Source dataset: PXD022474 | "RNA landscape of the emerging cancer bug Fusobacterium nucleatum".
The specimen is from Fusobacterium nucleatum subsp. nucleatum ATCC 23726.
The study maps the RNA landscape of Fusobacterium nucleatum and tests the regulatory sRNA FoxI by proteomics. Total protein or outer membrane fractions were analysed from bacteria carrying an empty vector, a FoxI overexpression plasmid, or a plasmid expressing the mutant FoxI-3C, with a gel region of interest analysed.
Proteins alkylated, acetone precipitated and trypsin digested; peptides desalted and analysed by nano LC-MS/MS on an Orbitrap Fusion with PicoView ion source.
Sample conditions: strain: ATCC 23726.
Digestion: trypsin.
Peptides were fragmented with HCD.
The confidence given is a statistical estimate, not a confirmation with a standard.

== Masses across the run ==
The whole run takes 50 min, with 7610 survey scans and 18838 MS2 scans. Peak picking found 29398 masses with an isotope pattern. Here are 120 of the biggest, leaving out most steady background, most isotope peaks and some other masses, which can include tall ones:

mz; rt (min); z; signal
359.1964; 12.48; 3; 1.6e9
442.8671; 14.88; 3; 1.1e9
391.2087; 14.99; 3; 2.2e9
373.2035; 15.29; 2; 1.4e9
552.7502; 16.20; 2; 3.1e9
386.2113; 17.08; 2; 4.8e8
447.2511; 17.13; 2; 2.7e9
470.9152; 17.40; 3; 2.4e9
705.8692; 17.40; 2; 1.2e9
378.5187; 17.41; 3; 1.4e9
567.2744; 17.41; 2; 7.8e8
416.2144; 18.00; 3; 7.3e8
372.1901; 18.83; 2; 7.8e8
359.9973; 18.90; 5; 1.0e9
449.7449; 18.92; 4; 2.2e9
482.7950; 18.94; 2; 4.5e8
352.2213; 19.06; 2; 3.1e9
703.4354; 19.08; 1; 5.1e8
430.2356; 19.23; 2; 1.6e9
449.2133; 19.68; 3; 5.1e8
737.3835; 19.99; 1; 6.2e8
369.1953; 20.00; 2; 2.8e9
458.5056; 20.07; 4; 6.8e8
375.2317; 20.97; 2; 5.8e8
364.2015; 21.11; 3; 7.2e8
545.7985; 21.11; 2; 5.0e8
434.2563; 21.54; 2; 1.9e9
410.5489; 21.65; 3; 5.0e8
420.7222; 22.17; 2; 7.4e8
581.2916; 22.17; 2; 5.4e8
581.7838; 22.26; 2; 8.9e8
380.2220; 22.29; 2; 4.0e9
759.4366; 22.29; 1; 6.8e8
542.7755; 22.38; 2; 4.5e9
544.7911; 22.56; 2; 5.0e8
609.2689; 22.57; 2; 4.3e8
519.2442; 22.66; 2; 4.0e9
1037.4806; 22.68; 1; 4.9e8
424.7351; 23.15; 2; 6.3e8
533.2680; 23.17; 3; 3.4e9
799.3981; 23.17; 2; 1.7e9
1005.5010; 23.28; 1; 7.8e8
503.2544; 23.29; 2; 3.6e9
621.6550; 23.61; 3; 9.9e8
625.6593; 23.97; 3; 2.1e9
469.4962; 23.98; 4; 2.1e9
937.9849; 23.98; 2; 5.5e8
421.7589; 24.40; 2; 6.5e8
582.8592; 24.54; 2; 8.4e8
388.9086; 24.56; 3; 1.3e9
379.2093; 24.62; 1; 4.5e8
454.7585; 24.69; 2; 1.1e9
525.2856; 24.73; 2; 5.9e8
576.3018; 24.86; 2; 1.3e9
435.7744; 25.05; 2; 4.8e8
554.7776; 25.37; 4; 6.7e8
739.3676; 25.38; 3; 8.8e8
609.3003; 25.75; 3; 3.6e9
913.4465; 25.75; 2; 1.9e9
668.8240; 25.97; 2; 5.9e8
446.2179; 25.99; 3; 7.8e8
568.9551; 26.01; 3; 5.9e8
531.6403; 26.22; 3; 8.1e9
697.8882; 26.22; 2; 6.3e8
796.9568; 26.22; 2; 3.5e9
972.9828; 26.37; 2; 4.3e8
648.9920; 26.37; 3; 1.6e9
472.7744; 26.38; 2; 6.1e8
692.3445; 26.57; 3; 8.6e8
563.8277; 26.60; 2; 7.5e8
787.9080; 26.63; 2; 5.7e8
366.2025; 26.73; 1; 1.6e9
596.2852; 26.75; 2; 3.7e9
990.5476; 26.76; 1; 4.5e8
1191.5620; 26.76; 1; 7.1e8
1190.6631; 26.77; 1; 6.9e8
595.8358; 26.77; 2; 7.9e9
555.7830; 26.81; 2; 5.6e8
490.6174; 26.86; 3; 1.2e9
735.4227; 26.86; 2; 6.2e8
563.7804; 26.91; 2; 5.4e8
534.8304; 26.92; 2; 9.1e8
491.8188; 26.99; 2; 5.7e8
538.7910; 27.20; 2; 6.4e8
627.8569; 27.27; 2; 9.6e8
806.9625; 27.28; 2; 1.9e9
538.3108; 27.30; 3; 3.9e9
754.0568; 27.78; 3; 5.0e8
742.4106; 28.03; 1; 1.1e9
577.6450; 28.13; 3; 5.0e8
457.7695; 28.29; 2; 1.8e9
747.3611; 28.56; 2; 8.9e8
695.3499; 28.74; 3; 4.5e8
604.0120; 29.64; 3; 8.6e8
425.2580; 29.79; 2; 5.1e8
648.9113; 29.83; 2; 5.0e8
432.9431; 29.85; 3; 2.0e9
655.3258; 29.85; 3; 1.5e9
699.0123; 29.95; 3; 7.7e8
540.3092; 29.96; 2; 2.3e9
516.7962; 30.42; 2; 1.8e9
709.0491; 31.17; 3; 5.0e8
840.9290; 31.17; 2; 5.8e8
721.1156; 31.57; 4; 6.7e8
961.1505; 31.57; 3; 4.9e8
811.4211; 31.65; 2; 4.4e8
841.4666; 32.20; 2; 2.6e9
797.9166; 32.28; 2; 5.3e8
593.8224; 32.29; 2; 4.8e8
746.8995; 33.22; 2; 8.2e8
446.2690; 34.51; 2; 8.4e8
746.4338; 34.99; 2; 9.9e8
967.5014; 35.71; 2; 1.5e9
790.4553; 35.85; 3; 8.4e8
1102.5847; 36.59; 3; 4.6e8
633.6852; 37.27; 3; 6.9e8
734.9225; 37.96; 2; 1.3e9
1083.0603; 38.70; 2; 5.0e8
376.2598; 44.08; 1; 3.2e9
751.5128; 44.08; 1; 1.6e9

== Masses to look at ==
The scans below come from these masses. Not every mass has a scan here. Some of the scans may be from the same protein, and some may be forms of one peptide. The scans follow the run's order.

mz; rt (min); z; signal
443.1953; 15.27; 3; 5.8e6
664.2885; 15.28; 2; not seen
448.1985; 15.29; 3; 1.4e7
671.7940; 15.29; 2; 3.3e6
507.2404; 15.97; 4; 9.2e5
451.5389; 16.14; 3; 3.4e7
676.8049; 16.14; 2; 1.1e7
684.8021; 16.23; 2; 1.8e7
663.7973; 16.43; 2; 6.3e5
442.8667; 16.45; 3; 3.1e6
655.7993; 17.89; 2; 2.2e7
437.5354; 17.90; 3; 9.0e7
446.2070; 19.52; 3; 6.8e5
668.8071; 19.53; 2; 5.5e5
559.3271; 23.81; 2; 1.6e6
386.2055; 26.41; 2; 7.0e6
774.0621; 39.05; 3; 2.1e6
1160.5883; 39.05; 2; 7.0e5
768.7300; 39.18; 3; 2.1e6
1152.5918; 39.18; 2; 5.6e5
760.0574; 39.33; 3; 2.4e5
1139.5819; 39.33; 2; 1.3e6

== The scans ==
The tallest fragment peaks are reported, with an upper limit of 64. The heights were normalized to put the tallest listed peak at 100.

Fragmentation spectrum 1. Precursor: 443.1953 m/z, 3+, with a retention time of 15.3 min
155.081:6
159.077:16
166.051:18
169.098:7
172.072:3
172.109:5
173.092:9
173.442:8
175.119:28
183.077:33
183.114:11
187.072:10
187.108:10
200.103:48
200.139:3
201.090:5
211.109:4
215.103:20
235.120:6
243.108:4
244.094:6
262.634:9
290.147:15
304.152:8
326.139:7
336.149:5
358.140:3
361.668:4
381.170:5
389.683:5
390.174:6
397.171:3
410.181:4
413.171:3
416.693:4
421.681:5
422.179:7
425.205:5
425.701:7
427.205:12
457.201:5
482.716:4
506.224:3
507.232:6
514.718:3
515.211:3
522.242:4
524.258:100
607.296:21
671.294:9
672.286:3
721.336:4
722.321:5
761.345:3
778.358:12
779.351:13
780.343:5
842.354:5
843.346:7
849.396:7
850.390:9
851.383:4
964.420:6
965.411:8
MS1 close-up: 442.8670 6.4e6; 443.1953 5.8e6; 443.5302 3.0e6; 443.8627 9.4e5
Fragment matches:
175.119 → y1
290.147 → y2
427.205 → y3
524.258 → y4
262.634 → y4^2
671.294 → y5
336.149 → y5^2
843.346 → y7
422.179 → y7^2
515.211 → y9^2
200.103 → b2
410.181 → y3-NH3
507.232 → y4-NH3
607.296 → y5-CH4SO
304.152 → y5-CH4SO^2
722.321 → y6-CH4SO
390.174 → y7-CH4SO^2
413.171 → y7-H2O^2
965.411 → y9-CH4SO
183.077 → b2-NH3
397.171 → b4-NH3
172.109 → a2
159.077 → DA-CO internal
187.072 → DA internal
187.108 → VD-CO internal
215.103 → VD internal
235.120 → PH internal
244.094 → DAG internal
Putative IDs:
  AQVDAGN(deam)M(ox)PHDR: 0.40
Source protein: Electron transfer flavoprotein FAD-binding domain protein (etfA, D5RDU7), if the peptide is right

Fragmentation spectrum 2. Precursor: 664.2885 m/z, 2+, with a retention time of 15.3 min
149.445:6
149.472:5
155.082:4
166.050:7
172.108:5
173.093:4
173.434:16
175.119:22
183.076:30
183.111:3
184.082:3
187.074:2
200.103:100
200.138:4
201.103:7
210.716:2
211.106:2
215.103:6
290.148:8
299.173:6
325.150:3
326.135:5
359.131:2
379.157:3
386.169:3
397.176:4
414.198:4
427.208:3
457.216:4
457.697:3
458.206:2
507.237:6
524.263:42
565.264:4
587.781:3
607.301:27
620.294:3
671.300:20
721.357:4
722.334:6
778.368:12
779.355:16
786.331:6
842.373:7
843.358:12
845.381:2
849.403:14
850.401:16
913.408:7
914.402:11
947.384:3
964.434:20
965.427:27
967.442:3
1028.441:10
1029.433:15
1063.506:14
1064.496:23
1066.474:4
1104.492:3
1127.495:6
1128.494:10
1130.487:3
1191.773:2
Fragment matches:
175.119 → y1
290.148 → y2
427.208 → y3
524.263 → y4
671.300 → y5
786.331 → y6
843.358 → y7
914.402 → y8
457.697 → y8^2
1029.433 → y9
1128.494 → y10
200.103 → b2
299.173 → b3
414.198 → b4
507.237 → y4-NH3
607.301 → y5-CH4SO
779.355 → y7-CH4SO
183.076 → b2-NH3
397.176 → b4-NH3
172.108 → a2
187.074 → DA internal
215.103 → VD internal
184.082 → b2-NH3 M+1
Putative IDs:
  AQVDAGN(deam)M(ox)PHDR: 0.99
Source protein: Electron transfer flavoprotein FAD-binding domain protein (etfA, D5RDU7)

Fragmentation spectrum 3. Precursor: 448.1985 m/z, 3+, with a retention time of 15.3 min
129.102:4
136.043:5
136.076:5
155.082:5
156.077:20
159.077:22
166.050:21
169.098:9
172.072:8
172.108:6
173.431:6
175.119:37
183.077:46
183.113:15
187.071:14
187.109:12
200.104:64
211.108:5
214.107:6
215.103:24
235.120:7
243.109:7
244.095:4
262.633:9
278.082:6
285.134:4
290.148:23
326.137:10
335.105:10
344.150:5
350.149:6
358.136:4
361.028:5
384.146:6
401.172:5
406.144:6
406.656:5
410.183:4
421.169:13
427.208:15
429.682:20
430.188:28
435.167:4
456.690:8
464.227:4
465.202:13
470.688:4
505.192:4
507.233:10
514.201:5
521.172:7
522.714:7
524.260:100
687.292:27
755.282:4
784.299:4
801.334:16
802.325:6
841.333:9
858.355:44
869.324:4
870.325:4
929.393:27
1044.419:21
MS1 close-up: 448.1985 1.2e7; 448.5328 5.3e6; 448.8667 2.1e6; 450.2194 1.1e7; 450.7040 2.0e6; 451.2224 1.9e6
Against scan 2, this peptide measures about 15.01 Da heavier. The peaks in common include that scan's b2, y1, y2, y3 and y4. Moved by the same mass, divided by the ion's charge: scan 2's y6 to 801.334, y7 to 858.355, y8 to 929.393, y8^2 to 465.202.
Fragment matches:
175.119 → y1
290.148 → y2
427.208 → y3
214.107 → y3^2
524.260 → y4
262.633 → y4^2
687.292 → y5
344.150 → y5^2
801.334 → y6
401.172 → y6^2
858.355 → y7
429.682 → y7^2
929.393 → y8
465.202 → y8^2
1044.419 → y9
522.714 → y9^2
200.104 → b2
410.183 → y3-NH3
507.233 → y4-NH3
841.333 → y7-NH3
421.169 → y7-NH3^2
456.690 → y8-NH3^2
514.201 → y9-NH3^2
183.077 → b2-NH3
172.108 → a2
159.077 → DA-CO internal
172.072 → GN internal
187.071 → DA internal
187.109 → VD-CO internal
215.103 → VD internal
235.120 → PH internal
243.109 → AGN internal
244.095 → DAG internal
278.082 → NM(diox) internal
335.105 → GNM(diox) internal
350.149 → PHD internal
358.136 → DAGN internal
406.144 → AGNM(diox) internal
Putative IDs:
  AQVDAGNM(diox)PHDR: 0.90
Source protein: Electron transfer flavoprotein FAD-binding domain protein (etfA, D5RDU7)

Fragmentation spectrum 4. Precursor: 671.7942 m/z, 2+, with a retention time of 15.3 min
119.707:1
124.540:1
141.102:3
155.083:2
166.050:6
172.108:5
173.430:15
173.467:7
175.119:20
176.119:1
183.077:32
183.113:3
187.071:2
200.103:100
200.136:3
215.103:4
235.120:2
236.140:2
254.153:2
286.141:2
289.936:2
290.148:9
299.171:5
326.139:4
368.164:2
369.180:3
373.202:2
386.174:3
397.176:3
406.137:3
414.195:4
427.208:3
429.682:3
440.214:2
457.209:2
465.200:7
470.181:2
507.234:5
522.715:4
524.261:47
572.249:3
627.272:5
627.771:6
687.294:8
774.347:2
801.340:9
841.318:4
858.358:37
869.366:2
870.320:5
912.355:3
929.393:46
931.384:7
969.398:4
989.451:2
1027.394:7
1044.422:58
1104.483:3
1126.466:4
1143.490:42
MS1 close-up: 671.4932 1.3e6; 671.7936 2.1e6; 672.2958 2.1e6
Same neutral mass as scan 3, in a different charge state and at about the same time. Shared peaks include that scan's y5, y6, y7, y7^2, y8, y8^2, y9 and y9^2.
Fragment matches:
175.119 → y1
290.148 → y2
427.208 → y3
524.261 → y4
687.294 → y5
801.340 → y6
858.358 → y7
429.682 → y7^2
929.393 → y8
465.200 → y8^2
1044.422 → y9
522.715 → y9^2
1143.490 → y10
572.249 → y10^2
200.103 → b2
299.171 → b3
414.195 → b4
507.234 → y4-NH3
1027.394 → y9-NH3
1126.466 → y10-NH3
627.272 → y11-H2O^2
627.771 → y11-NH3^2
183.077 → b2-NH3
397.176 → b4-NH3
172.108 → a2
187.071 → DA internal
215.103 → VD internal
235.120 → PH internal
286.141 → VDA internal
Putative IDs:
  AQVDAGNM(diox)PHDR: 0.90
Source protein: Electron transfer flavoprotein FAD-binding domain protein (etfA, D5RDU7)

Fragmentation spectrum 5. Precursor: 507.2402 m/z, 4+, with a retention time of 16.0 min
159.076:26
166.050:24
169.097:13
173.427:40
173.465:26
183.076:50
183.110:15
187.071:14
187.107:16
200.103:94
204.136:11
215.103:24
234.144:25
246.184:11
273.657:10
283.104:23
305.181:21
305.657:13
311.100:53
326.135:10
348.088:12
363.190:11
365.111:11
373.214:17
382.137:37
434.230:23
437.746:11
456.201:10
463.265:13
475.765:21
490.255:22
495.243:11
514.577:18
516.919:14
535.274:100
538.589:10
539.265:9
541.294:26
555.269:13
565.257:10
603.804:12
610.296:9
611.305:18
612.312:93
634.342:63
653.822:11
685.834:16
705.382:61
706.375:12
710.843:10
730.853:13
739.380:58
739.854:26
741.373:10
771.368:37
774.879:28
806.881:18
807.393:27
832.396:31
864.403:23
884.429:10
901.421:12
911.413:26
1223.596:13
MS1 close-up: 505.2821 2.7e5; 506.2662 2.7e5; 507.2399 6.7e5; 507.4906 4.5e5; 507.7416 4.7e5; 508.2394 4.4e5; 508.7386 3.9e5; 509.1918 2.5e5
Compared with scan 4, the neutral mass is about 683.36 Da heavier. Recurring here: scan 4's b2. Moved by the same mass, divided by the ion's charge: scan 4's y7^2 to 771.368 (y14^2 here), y8^2 to 806.881 (y15^2 here), y9^2 to 864.403 (y16^2 here).
Fragment matches:
204.136 → y2
305.181 → y3
434.230 → y4
437.746 → y8^2
1223.596 → y11
612.312 → y11^2
685.834 → y12^2
771.368 → y14^2
514.577 → y14^3
806.881 → y15^2
864.403 → y16^2
200.103 → b2
187.107 → y2-NH3
555.269 → y10-NH3^2
603.804 → y11-NH3^2
774.879 → y15-CH4SO^2
832.396 → y16-CH4SO^2
183.076 → b2-NH3
Putative IDs:
  AQVDAGNM(ox)PHDRQVGQ(deam)TGK: 0.85
  AQVDAGNM(ox)PHDRQ(deam)VGQTGK: 0.15
These differ only in where the modification sits.
Source protein: Electron transfer flavoprotein FAD-binding domain protein (etfA, D5RDU7)

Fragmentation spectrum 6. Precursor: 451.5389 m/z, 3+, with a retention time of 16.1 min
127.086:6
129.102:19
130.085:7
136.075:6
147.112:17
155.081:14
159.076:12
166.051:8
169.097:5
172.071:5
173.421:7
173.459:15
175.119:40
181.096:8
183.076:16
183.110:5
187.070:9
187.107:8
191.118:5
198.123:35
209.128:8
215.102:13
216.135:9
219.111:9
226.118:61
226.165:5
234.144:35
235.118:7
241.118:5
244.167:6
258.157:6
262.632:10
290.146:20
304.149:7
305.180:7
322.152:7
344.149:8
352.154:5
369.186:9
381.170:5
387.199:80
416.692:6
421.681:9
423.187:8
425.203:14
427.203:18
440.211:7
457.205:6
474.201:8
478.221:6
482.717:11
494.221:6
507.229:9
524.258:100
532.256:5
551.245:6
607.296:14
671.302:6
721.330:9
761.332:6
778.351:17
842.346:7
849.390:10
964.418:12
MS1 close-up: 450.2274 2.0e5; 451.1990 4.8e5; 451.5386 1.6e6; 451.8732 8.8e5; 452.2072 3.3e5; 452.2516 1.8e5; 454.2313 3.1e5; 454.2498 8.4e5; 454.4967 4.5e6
Against scan 2, this peptide measures about 25.03 Da heavier. Recurring here: scan 2's y1, y2, y3, y4 and y5.
Fragment matches:
175.119 → y1
290.146 → y2
427.203 → y3
524.258 → y4
262.632 → y4^2
671.302 → y5
842.346 → y7
421.681 → y7^2
457.205 → y8^2
226.118 → b2
440.211 → b4
507.229 → y4-NH3
607.296 → y5-CH4SO
849.390 → y8-CH4SO
425.203 → y8-CH4SO^2
964.418 → y9-CH4SO
423.187 → b4-NH3
494.221 → b5-NH3
551.245 → b6-NH3
198.123 → a2
159.076 → DA-CO internal
172.071 → GN internal
187.070 → DA internal
187.107 → VD-CO internal
215.102 → VD internal
235.118 → PH internal
Putative IDs:
  (+26)-AQVDAGNM(ox)PHDR: 0.85
Source protein: Electron transfer flavoprotein FAD-binding domain protein (etfA, D5RDU7)

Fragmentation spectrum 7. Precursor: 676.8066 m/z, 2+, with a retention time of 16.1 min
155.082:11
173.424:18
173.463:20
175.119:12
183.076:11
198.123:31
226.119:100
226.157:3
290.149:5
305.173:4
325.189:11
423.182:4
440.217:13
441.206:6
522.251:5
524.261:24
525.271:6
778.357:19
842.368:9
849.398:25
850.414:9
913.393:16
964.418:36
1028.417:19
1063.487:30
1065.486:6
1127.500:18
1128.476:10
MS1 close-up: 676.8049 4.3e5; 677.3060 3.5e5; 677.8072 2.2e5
Same neutral mass as scan 6, at another charge and at about the same time. Shared peaks include that scan's b2, b4, y1, y2 and y4.
Fragment matches:
175.119 → y1
290.149 → y2
524.261 → y4
842.368 → y7
913.393 → y8
1028.417 → y9
1127.500 → y10
226.119 → b2
325.189 → b3
440.217 → b4
1063.487 → b10
849.398 → y8-CH4SO
423.182 → b4-NH3
198.123 → a2
Putative IDs:
  (+26)-AQVDAGNM(ox)PHDR: 0.85
Source protein: Electron transfer flavoprotein FAD-binding domain protein (etfA, D5RDU7)

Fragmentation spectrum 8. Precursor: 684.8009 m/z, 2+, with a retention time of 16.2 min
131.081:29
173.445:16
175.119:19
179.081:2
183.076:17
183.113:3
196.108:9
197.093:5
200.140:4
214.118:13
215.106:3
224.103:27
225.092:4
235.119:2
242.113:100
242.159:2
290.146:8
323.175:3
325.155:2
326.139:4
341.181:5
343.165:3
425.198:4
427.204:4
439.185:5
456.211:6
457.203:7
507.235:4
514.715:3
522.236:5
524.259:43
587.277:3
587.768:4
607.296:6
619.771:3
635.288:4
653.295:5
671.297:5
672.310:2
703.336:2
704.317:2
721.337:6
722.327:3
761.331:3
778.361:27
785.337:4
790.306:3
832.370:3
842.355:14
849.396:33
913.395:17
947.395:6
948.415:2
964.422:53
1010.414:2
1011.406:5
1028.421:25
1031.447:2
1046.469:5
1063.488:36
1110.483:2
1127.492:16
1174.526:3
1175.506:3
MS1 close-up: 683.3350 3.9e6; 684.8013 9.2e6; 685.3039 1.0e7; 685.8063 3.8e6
Relative to scan 7, this peptide measures about 15.99 Da heavier. The peaks in common include that scan's y1, y2, y4, y7, y8, y9 and y10. Moved by the same mass: that scan's b2 to 242.113, b3 to 341.181, b4 to 456.211.
Fragment matches:
175.119 → y1
290.146 → y2
427.204 → y3
524.259 → y4
671.297 → y5
785.337 → y6
842.355 → y7
913.395 → y8
457.203 → y8^2
1028.421 → y9
514.715 → y9^2
1127.492 → y10
242.113 → b2
341.181 → b3
456.211 → b4
507.235 → y4-NH3
607.296 → y5-CH4SO
721.337 → y6-CH4SO
778.361 → y7-CH4SO
849.396 → y8-CH4SO
964.422 → y9-CH4SO
1010.414 → y9-H2O
1011.406 → y9-NH3
1063.488 → y10-CH4SO
619.771 → y11-NH3^2
224.103 → b2-H2O
323.175 → b3-H2O
439.185 → b4-NH3
214.118 → a2
235.119 → PH internal
Putative IDs:
  (ac)-AQVDAGNM(ox)PHDR: 0.75
Source protein: Electron transfer flavoprotein FAD-binding domain protein (etfA, D5RDU7), if the peptide is right

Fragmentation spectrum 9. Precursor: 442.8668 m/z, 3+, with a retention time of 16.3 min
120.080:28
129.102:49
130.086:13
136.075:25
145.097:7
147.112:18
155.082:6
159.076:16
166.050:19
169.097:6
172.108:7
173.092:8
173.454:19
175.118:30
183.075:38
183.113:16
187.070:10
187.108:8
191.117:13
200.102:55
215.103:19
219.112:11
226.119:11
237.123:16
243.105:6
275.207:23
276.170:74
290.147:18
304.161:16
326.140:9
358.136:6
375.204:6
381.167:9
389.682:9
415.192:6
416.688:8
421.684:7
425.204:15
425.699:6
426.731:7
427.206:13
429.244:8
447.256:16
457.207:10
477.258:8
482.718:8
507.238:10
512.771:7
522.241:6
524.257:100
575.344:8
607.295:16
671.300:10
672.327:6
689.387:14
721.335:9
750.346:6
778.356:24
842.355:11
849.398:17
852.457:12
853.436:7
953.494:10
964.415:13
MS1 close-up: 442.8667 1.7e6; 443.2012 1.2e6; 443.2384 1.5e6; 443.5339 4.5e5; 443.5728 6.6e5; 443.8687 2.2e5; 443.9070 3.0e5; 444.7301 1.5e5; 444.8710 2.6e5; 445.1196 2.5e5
Relative to scan 2, this peptide measures about 0.98 Da lighter. Shared peaks include scan 2's b2, y1, y2, y3, y4 and y5. Shifted by that mass, divided by the ion's charge: scan 2's y7 to 842.355, y8^2 to 457.207.
Fragment matches:
175.118 → y1
290.147 → y2
427.206 → y3
524.257 → y4
671.300 → y5
842.355 → y7
421.684 → y7^2
457.207 → y8^2
200.102 → b2
507.238 → y4-NH3
607.295 → y5-CH4SO
721.335 → y6-CH4SO
778.356 → y7-CH4SO
389.682 → y7-CH4SO^2
849.398 → y8-CH4SO
425.204 → y8-CH4SO^2
183.075 → b2-NH3
172.108 → a2
358.136 → DAGN internal
Putative IDs:
  AQVDAGNM(ox)PHDR: 0.99
Source protein: Electron transfer flavoprotein FAD-binding domain protein (etfA, D5RDU7)

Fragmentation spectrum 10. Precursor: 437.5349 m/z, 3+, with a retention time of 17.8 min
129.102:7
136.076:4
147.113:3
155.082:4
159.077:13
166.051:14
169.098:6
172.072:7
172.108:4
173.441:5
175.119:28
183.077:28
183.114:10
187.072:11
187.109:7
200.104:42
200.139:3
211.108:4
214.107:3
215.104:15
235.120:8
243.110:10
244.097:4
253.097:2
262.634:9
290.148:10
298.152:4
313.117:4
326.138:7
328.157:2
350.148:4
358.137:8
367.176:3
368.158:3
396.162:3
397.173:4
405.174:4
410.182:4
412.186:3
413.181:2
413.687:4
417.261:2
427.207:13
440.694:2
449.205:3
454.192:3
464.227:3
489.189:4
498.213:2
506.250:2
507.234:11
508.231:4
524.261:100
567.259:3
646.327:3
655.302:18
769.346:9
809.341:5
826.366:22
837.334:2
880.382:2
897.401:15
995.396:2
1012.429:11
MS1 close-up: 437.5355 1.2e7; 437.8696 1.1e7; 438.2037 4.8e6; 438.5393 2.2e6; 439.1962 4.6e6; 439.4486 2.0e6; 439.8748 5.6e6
Against scan 9, the neutral mass is about 16.00 Da lighter. Recurring here: scan 9's b2, y1, y2, y3 and y4. Shifted by that mass, divided by the ion's charge: scan 9's y5 to 655.302, y7 to 826.366, y7^2 to 413.687, y8^2 to 449.205.
Fragment matches:
175.119 → y1
290.148 → y2
427.207 → y3
214.107 → y3^2
524.261 → y4
262.634 → y4^2
655.302 → y5
328.157 → y5^2
769.346 → y6
826.366 → y7
413.687 → y7^2
897.401 → y8
449.205 → y8^2
1012.429 → y9
200.104 → b2
410.182 → y3-NH3
506.250 → y4-H2O
507.234 → y4-NH3
809.341 → y7-NH3
405.174 → y7-NH3^2
880.382 → y8-NH3
440.694 → y8-NH3^2
995.396 → y9-NH3
183.077 → b2-NH3
397.173 → b4-NH3
172.108 → a2
159.077 → DA-CO internal
172.072 → GN internal
187.072 → DA internal
187.109 → VD-CO internal
215.104 → VD internal
235.120 → PH internal
243.110 → AGN internal
350.148 → PHD internal
358.137 → DAGN internal
Putative IDs:
  AQVDAGNMPHDR: 0.99
Source protein: Electron transfer flavoprotein FAD-binding domain protein (etfA, D5RDU7)

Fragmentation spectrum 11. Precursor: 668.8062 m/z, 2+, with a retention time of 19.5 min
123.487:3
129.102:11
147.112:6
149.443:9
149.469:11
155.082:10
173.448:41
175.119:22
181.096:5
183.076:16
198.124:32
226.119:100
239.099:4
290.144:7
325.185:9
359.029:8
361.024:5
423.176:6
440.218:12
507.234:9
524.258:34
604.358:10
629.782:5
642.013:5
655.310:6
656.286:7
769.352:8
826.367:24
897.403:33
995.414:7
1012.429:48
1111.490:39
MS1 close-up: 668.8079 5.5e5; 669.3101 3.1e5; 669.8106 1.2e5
Relative to scan 6, the neutral mass is about 16.00 Da lighter. Shared peaks include scan 6's b2, b4, y1, y2 and y4. Shifted by that mass: scan 6's y5 to 655.310, y7 to 826.367.
Fragment matches:
175.119 → y1
290.144 → y2
524.258 → y4
655.310 → y5
769.352 → y6
826.367 → y7
897.403 → y8
1012.429 → y9
1111.490 → y10
226.119 → b2
325.185 → b3
440.218 → b4
507.234 → y4-NH3
995.414 → y9-NH3
198.124 → a2
Putative IDs:
  (+26)-AQVDAGNMPHDR: 0.85
Source protein: Electron transfer flavoprotein FAD-binding domain protein (etfA, D5RDU7)

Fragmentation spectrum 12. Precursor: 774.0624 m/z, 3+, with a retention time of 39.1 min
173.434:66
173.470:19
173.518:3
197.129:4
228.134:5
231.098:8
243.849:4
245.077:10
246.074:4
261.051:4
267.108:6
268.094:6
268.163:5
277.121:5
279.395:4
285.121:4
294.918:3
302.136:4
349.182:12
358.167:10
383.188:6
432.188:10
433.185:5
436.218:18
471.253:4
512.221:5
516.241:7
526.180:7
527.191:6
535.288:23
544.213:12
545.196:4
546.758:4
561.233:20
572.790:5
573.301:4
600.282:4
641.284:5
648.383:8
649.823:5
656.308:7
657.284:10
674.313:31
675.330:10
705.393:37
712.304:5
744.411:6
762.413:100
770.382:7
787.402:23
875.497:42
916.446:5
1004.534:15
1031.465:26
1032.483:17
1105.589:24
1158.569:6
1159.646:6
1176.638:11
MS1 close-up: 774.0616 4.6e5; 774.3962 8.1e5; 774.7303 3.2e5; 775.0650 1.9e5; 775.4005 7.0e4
Fragment matches:
349.182 → y3
436.218 → y4
535.288 → y5
705.393 → y7
762.413 → y8
875.497 → y9
1004.534 → y10
1105.589 → y11
1176.638 → y12
285.121 → b2
432.188 → b3
561.233 → b4
674.313 → b5
787.402 → b6
916.446 → b7
1031.465 → b8
744.411 → y8-H2O
267.108 → b2-H2O
268.094 → b2-NH3
544.213 → b4-NH3
656.308 → b5-H2O
657.284 → b5-NH3
770.382 → b6-NH3
228.134 → IGG internal
231.098 → TE internal
245.077 → ED internal
277.121 → FE internal
302.136 → ATE internal
Putative IDs:
  (ac)-QNFELLEDLATEIGGIVSSSR: 0.85
Source protein: Electron transfer flavoprotein FAD-binding domain protein (etfA, D5RDU7)

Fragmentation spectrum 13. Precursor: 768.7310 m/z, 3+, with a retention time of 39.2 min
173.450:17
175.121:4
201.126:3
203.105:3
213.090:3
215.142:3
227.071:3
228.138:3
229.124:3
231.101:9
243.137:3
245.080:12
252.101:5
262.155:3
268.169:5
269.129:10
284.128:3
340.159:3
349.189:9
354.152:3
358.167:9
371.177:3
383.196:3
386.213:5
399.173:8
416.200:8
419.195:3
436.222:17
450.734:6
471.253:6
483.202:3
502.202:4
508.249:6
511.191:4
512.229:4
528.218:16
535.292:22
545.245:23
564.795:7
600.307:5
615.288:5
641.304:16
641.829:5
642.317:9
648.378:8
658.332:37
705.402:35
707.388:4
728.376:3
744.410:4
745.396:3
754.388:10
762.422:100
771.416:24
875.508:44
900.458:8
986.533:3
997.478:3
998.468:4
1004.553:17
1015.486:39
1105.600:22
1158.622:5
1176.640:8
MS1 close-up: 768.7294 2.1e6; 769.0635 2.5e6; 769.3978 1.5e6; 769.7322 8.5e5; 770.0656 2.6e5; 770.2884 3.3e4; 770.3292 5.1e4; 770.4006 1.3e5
Against scan 12, this peptide measures about 15.99 Da lighter. Shared peaks include that scan's y4, y5, y7, y8, y9, y10, y11 and y12. Moved by the same mass: that scan's b2 to 269.129, b3 to 416.200, b4 to 545.245, b5 to 658.332, b6 to 771.416.
Fragment matches:
175.121 → y1
262.155 → y2
349.189 → y3
436.222 → y4
535.292 → y5
648.378 → y6
705.402 → y7
762.422 → y8
875.508 → y9
1004.553 → y10
1105.600 → y11
1176.640 → y12
269.129 → b2
416.200 → b3
545.245 → b4
658.332 → b5
771.416 → b6
900.458 → b7
1015.486 → b8
419.195 → y4-NH3
744.410 → y8-H2O
745.396 → y8-NH3
986.533 → y10-H2O
1158.622 → y12-H2O
252.101 → b2-NH3
399.173 → b3-NH3
528.218 → b4-NH3
641.304 → b5-NH3
754.388 → b6-NH3
997.478 → b8-H2O
998.468 → b8-NH3
201.126 → DL-CO internal
203.105 → TE-CO internal
213.090 → TE-H2O internal
215.142 → EL-CO internal
227.071 → ED-H2O internal
228.138 → IGG internal
229.124 → DL internal
231.101 → TE internal
243.137 → EL internal
245.080 → ED internal
358.167 → LED internal
471.253 → LLED internal
Putative IDs:
  (+26)-QNFELLEDLATEIGGIVSSSR: 0.85
Source protein: Electron transfer flavoprotein FAD-binding domain protein (etfA, D5RDU7)

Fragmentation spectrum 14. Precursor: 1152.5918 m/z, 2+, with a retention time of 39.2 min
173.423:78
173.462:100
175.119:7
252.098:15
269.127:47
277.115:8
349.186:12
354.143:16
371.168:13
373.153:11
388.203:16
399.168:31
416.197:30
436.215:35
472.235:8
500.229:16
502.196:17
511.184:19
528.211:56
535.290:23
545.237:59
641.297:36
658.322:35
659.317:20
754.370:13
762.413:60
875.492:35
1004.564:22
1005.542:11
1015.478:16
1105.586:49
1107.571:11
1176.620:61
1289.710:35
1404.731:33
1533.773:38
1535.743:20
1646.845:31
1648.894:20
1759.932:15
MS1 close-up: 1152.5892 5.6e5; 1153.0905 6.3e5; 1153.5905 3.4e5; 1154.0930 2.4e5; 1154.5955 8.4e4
Same neutral mass as scan 13, in a different charge state and at about the same time. Recurring here: that scan's y1, y3, y4, y5, y8, y9, y11 and y12.
Fragment matches:
175.119 → y1
349.186 → y3
436.215 → y4
535.290 → y5
762.413 → y8
875.492 → y9
1105.586 → y11
1176.620 → y12
1289.710 → y13
1404.731 → y14
1533.773 → y15
1646.845 → y16
1759.932 → y17
269.127 → b2
416.197 → b3
545.237 → b4
658.322 → b5
1015.478 → b8
252.098 → b2-NH3
399.168 → b3-NH3
528.211 → b4-NH3
641.297 → b5-NH3
754.370 → b6-NH3
388.203 → a3
Putative IDs:
  (+26)-QNFELLEDLATEIGGIVSSSR: 0.60
Source protein: Electron transfer flavoprotein FAD-binding domain protein (etfA, D5RDU7), if the peptide is right

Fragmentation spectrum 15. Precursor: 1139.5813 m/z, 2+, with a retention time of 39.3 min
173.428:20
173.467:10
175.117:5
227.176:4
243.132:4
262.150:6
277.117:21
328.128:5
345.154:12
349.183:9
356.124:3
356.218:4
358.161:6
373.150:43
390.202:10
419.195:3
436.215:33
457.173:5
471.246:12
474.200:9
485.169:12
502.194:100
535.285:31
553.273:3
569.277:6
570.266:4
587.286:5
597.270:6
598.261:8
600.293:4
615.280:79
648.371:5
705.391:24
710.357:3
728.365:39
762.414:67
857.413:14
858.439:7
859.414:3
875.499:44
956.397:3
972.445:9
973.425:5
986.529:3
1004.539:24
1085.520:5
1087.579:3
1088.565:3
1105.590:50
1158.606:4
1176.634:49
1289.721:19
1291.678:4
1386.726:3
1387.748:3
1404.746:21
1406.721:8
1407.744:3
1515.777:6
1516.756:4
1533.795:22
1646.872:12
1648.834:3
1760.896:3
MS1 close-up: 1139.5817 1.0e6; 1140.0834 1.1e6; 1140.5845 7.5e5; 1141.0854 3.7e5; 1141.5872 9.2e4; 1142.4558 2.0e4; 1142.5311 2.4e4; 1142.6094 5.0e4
Compared with scan 13, this peptide measures about 26.02 Da lighter. Recurring here: scan 13's y5, y6, y7, y8, y9, y10, y11 and y12.
Fragment matches:
175.117 → y1
262.150 → y2
349.183 → y3
436.215 → y4
535.285 → y5
648.371 → y6
705.391 → y7
762.414 → y8
875.499 → y9
1004.539 → y10
1105.590 → y11
1176.634 → y12
1289.721 → y13
1404.746 → y14
1533.795 → y15
1646.872 → y16
1516.756 → b13
419.195 → y4-NH3
986.529 → y10-H2O
1087.579 → y11-H2O
1088.565 → y11-NH3
1158.606 → y12-H2O
1386.726 → y14-H2O
1515.777 → y15-H2O
373.150 → b3-NH3
502.194 → b4-NH3
615.280 → b5-NH3
728.365 → b6-NH3
857.413 → b7-NH3
972.445 → b8-NH3
1085.520 → b9-NH3
227.176 → LL internal
277.117 → FE internal
356.218 → ELL internal
358.161 → LED internal
390.202 → FEL internal
471.246 → LLED internal
Putative IDs:
  QNFELLEDLATEIGGIVSSSR: 0.99
Source protein: Electron transfer flavoprotein FAD-binding domain protein (etfA, D5RDU7)

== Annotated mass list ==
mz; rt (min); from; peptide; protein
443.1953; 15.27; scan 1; AQVDAGN(deam)M(ox)PHDR (only a guess); etfA, if the peptide is right
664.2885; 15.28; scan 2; AQVDAGN(deam)M(ox)PHDR; etfA
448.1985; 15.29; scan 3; AQVDAGNM(diox)PHDR; etfA
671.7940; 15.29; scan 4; AQVDAGNM(diox)PHDR; etfA
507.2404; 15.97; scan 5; AQVDAGNM(ox)PHDRQVGQ(deam)TGK (site uncertain); etfA
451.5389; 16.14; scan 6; (+26)-AQVDAGNM(ox)PHDR; etfA
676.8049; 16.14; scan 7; (+26)-AQVDAGNM(ox)PHDR; etfA
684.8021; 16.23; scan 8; (ac)-AQVDAGNM(ox)PHDR (uncertain); etfA, if the peptide is right
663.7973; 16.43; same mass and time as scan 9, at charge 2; AQVDAGNM(ox)PHDR; etfA
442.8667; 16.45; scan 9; AQVDAGNM(ox)PHDR; etfA
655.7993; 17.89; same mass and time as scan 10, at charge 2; AQVDAGNMPHDR; etfA
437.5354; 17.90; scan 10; AQVDAGNMPHDR; etfA
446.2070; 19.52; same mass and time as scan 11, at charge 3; (+26)-AQVDAGNMPHDR; etfA
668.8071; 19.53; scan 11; (+26)-AQVDAGNMPHDR; etfA
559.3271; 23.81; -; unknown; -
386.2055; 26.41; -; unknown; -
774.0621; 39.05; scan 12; (ac)-QNFELLEDLATEIGGIVSSSR; etfA
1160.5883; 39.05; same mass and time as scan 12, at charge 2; (ac)-QNFELLEDLATEIGGIVSSSR; etfA
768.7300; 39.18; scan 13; (+26)-QNFELLEDLATEIGGIVSSSR; etfA
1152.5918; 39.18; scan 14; (+26)-QNFELLEDLATEIGGIVSSSR (uncertain); etfA, if the peptide is right
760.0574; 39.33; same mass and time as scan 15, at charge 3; QNFELLEDLATEIGGIVSSSR; etfA
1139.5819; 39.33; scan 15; QNFELLEDLATEIGGIVSSSR; etfA

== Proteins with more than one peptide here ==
- Scans 2, 3, 4, 5, 6, 7, 9, 10, 11, 12, 13 and 15: 3 peptides of Electron transfer flavoprotein FAD-binding domain protein (etfA, D5RDU7). These scans cover residues 283-322 of its 391 residues. Scans 1, 8 and 14 may belong here too.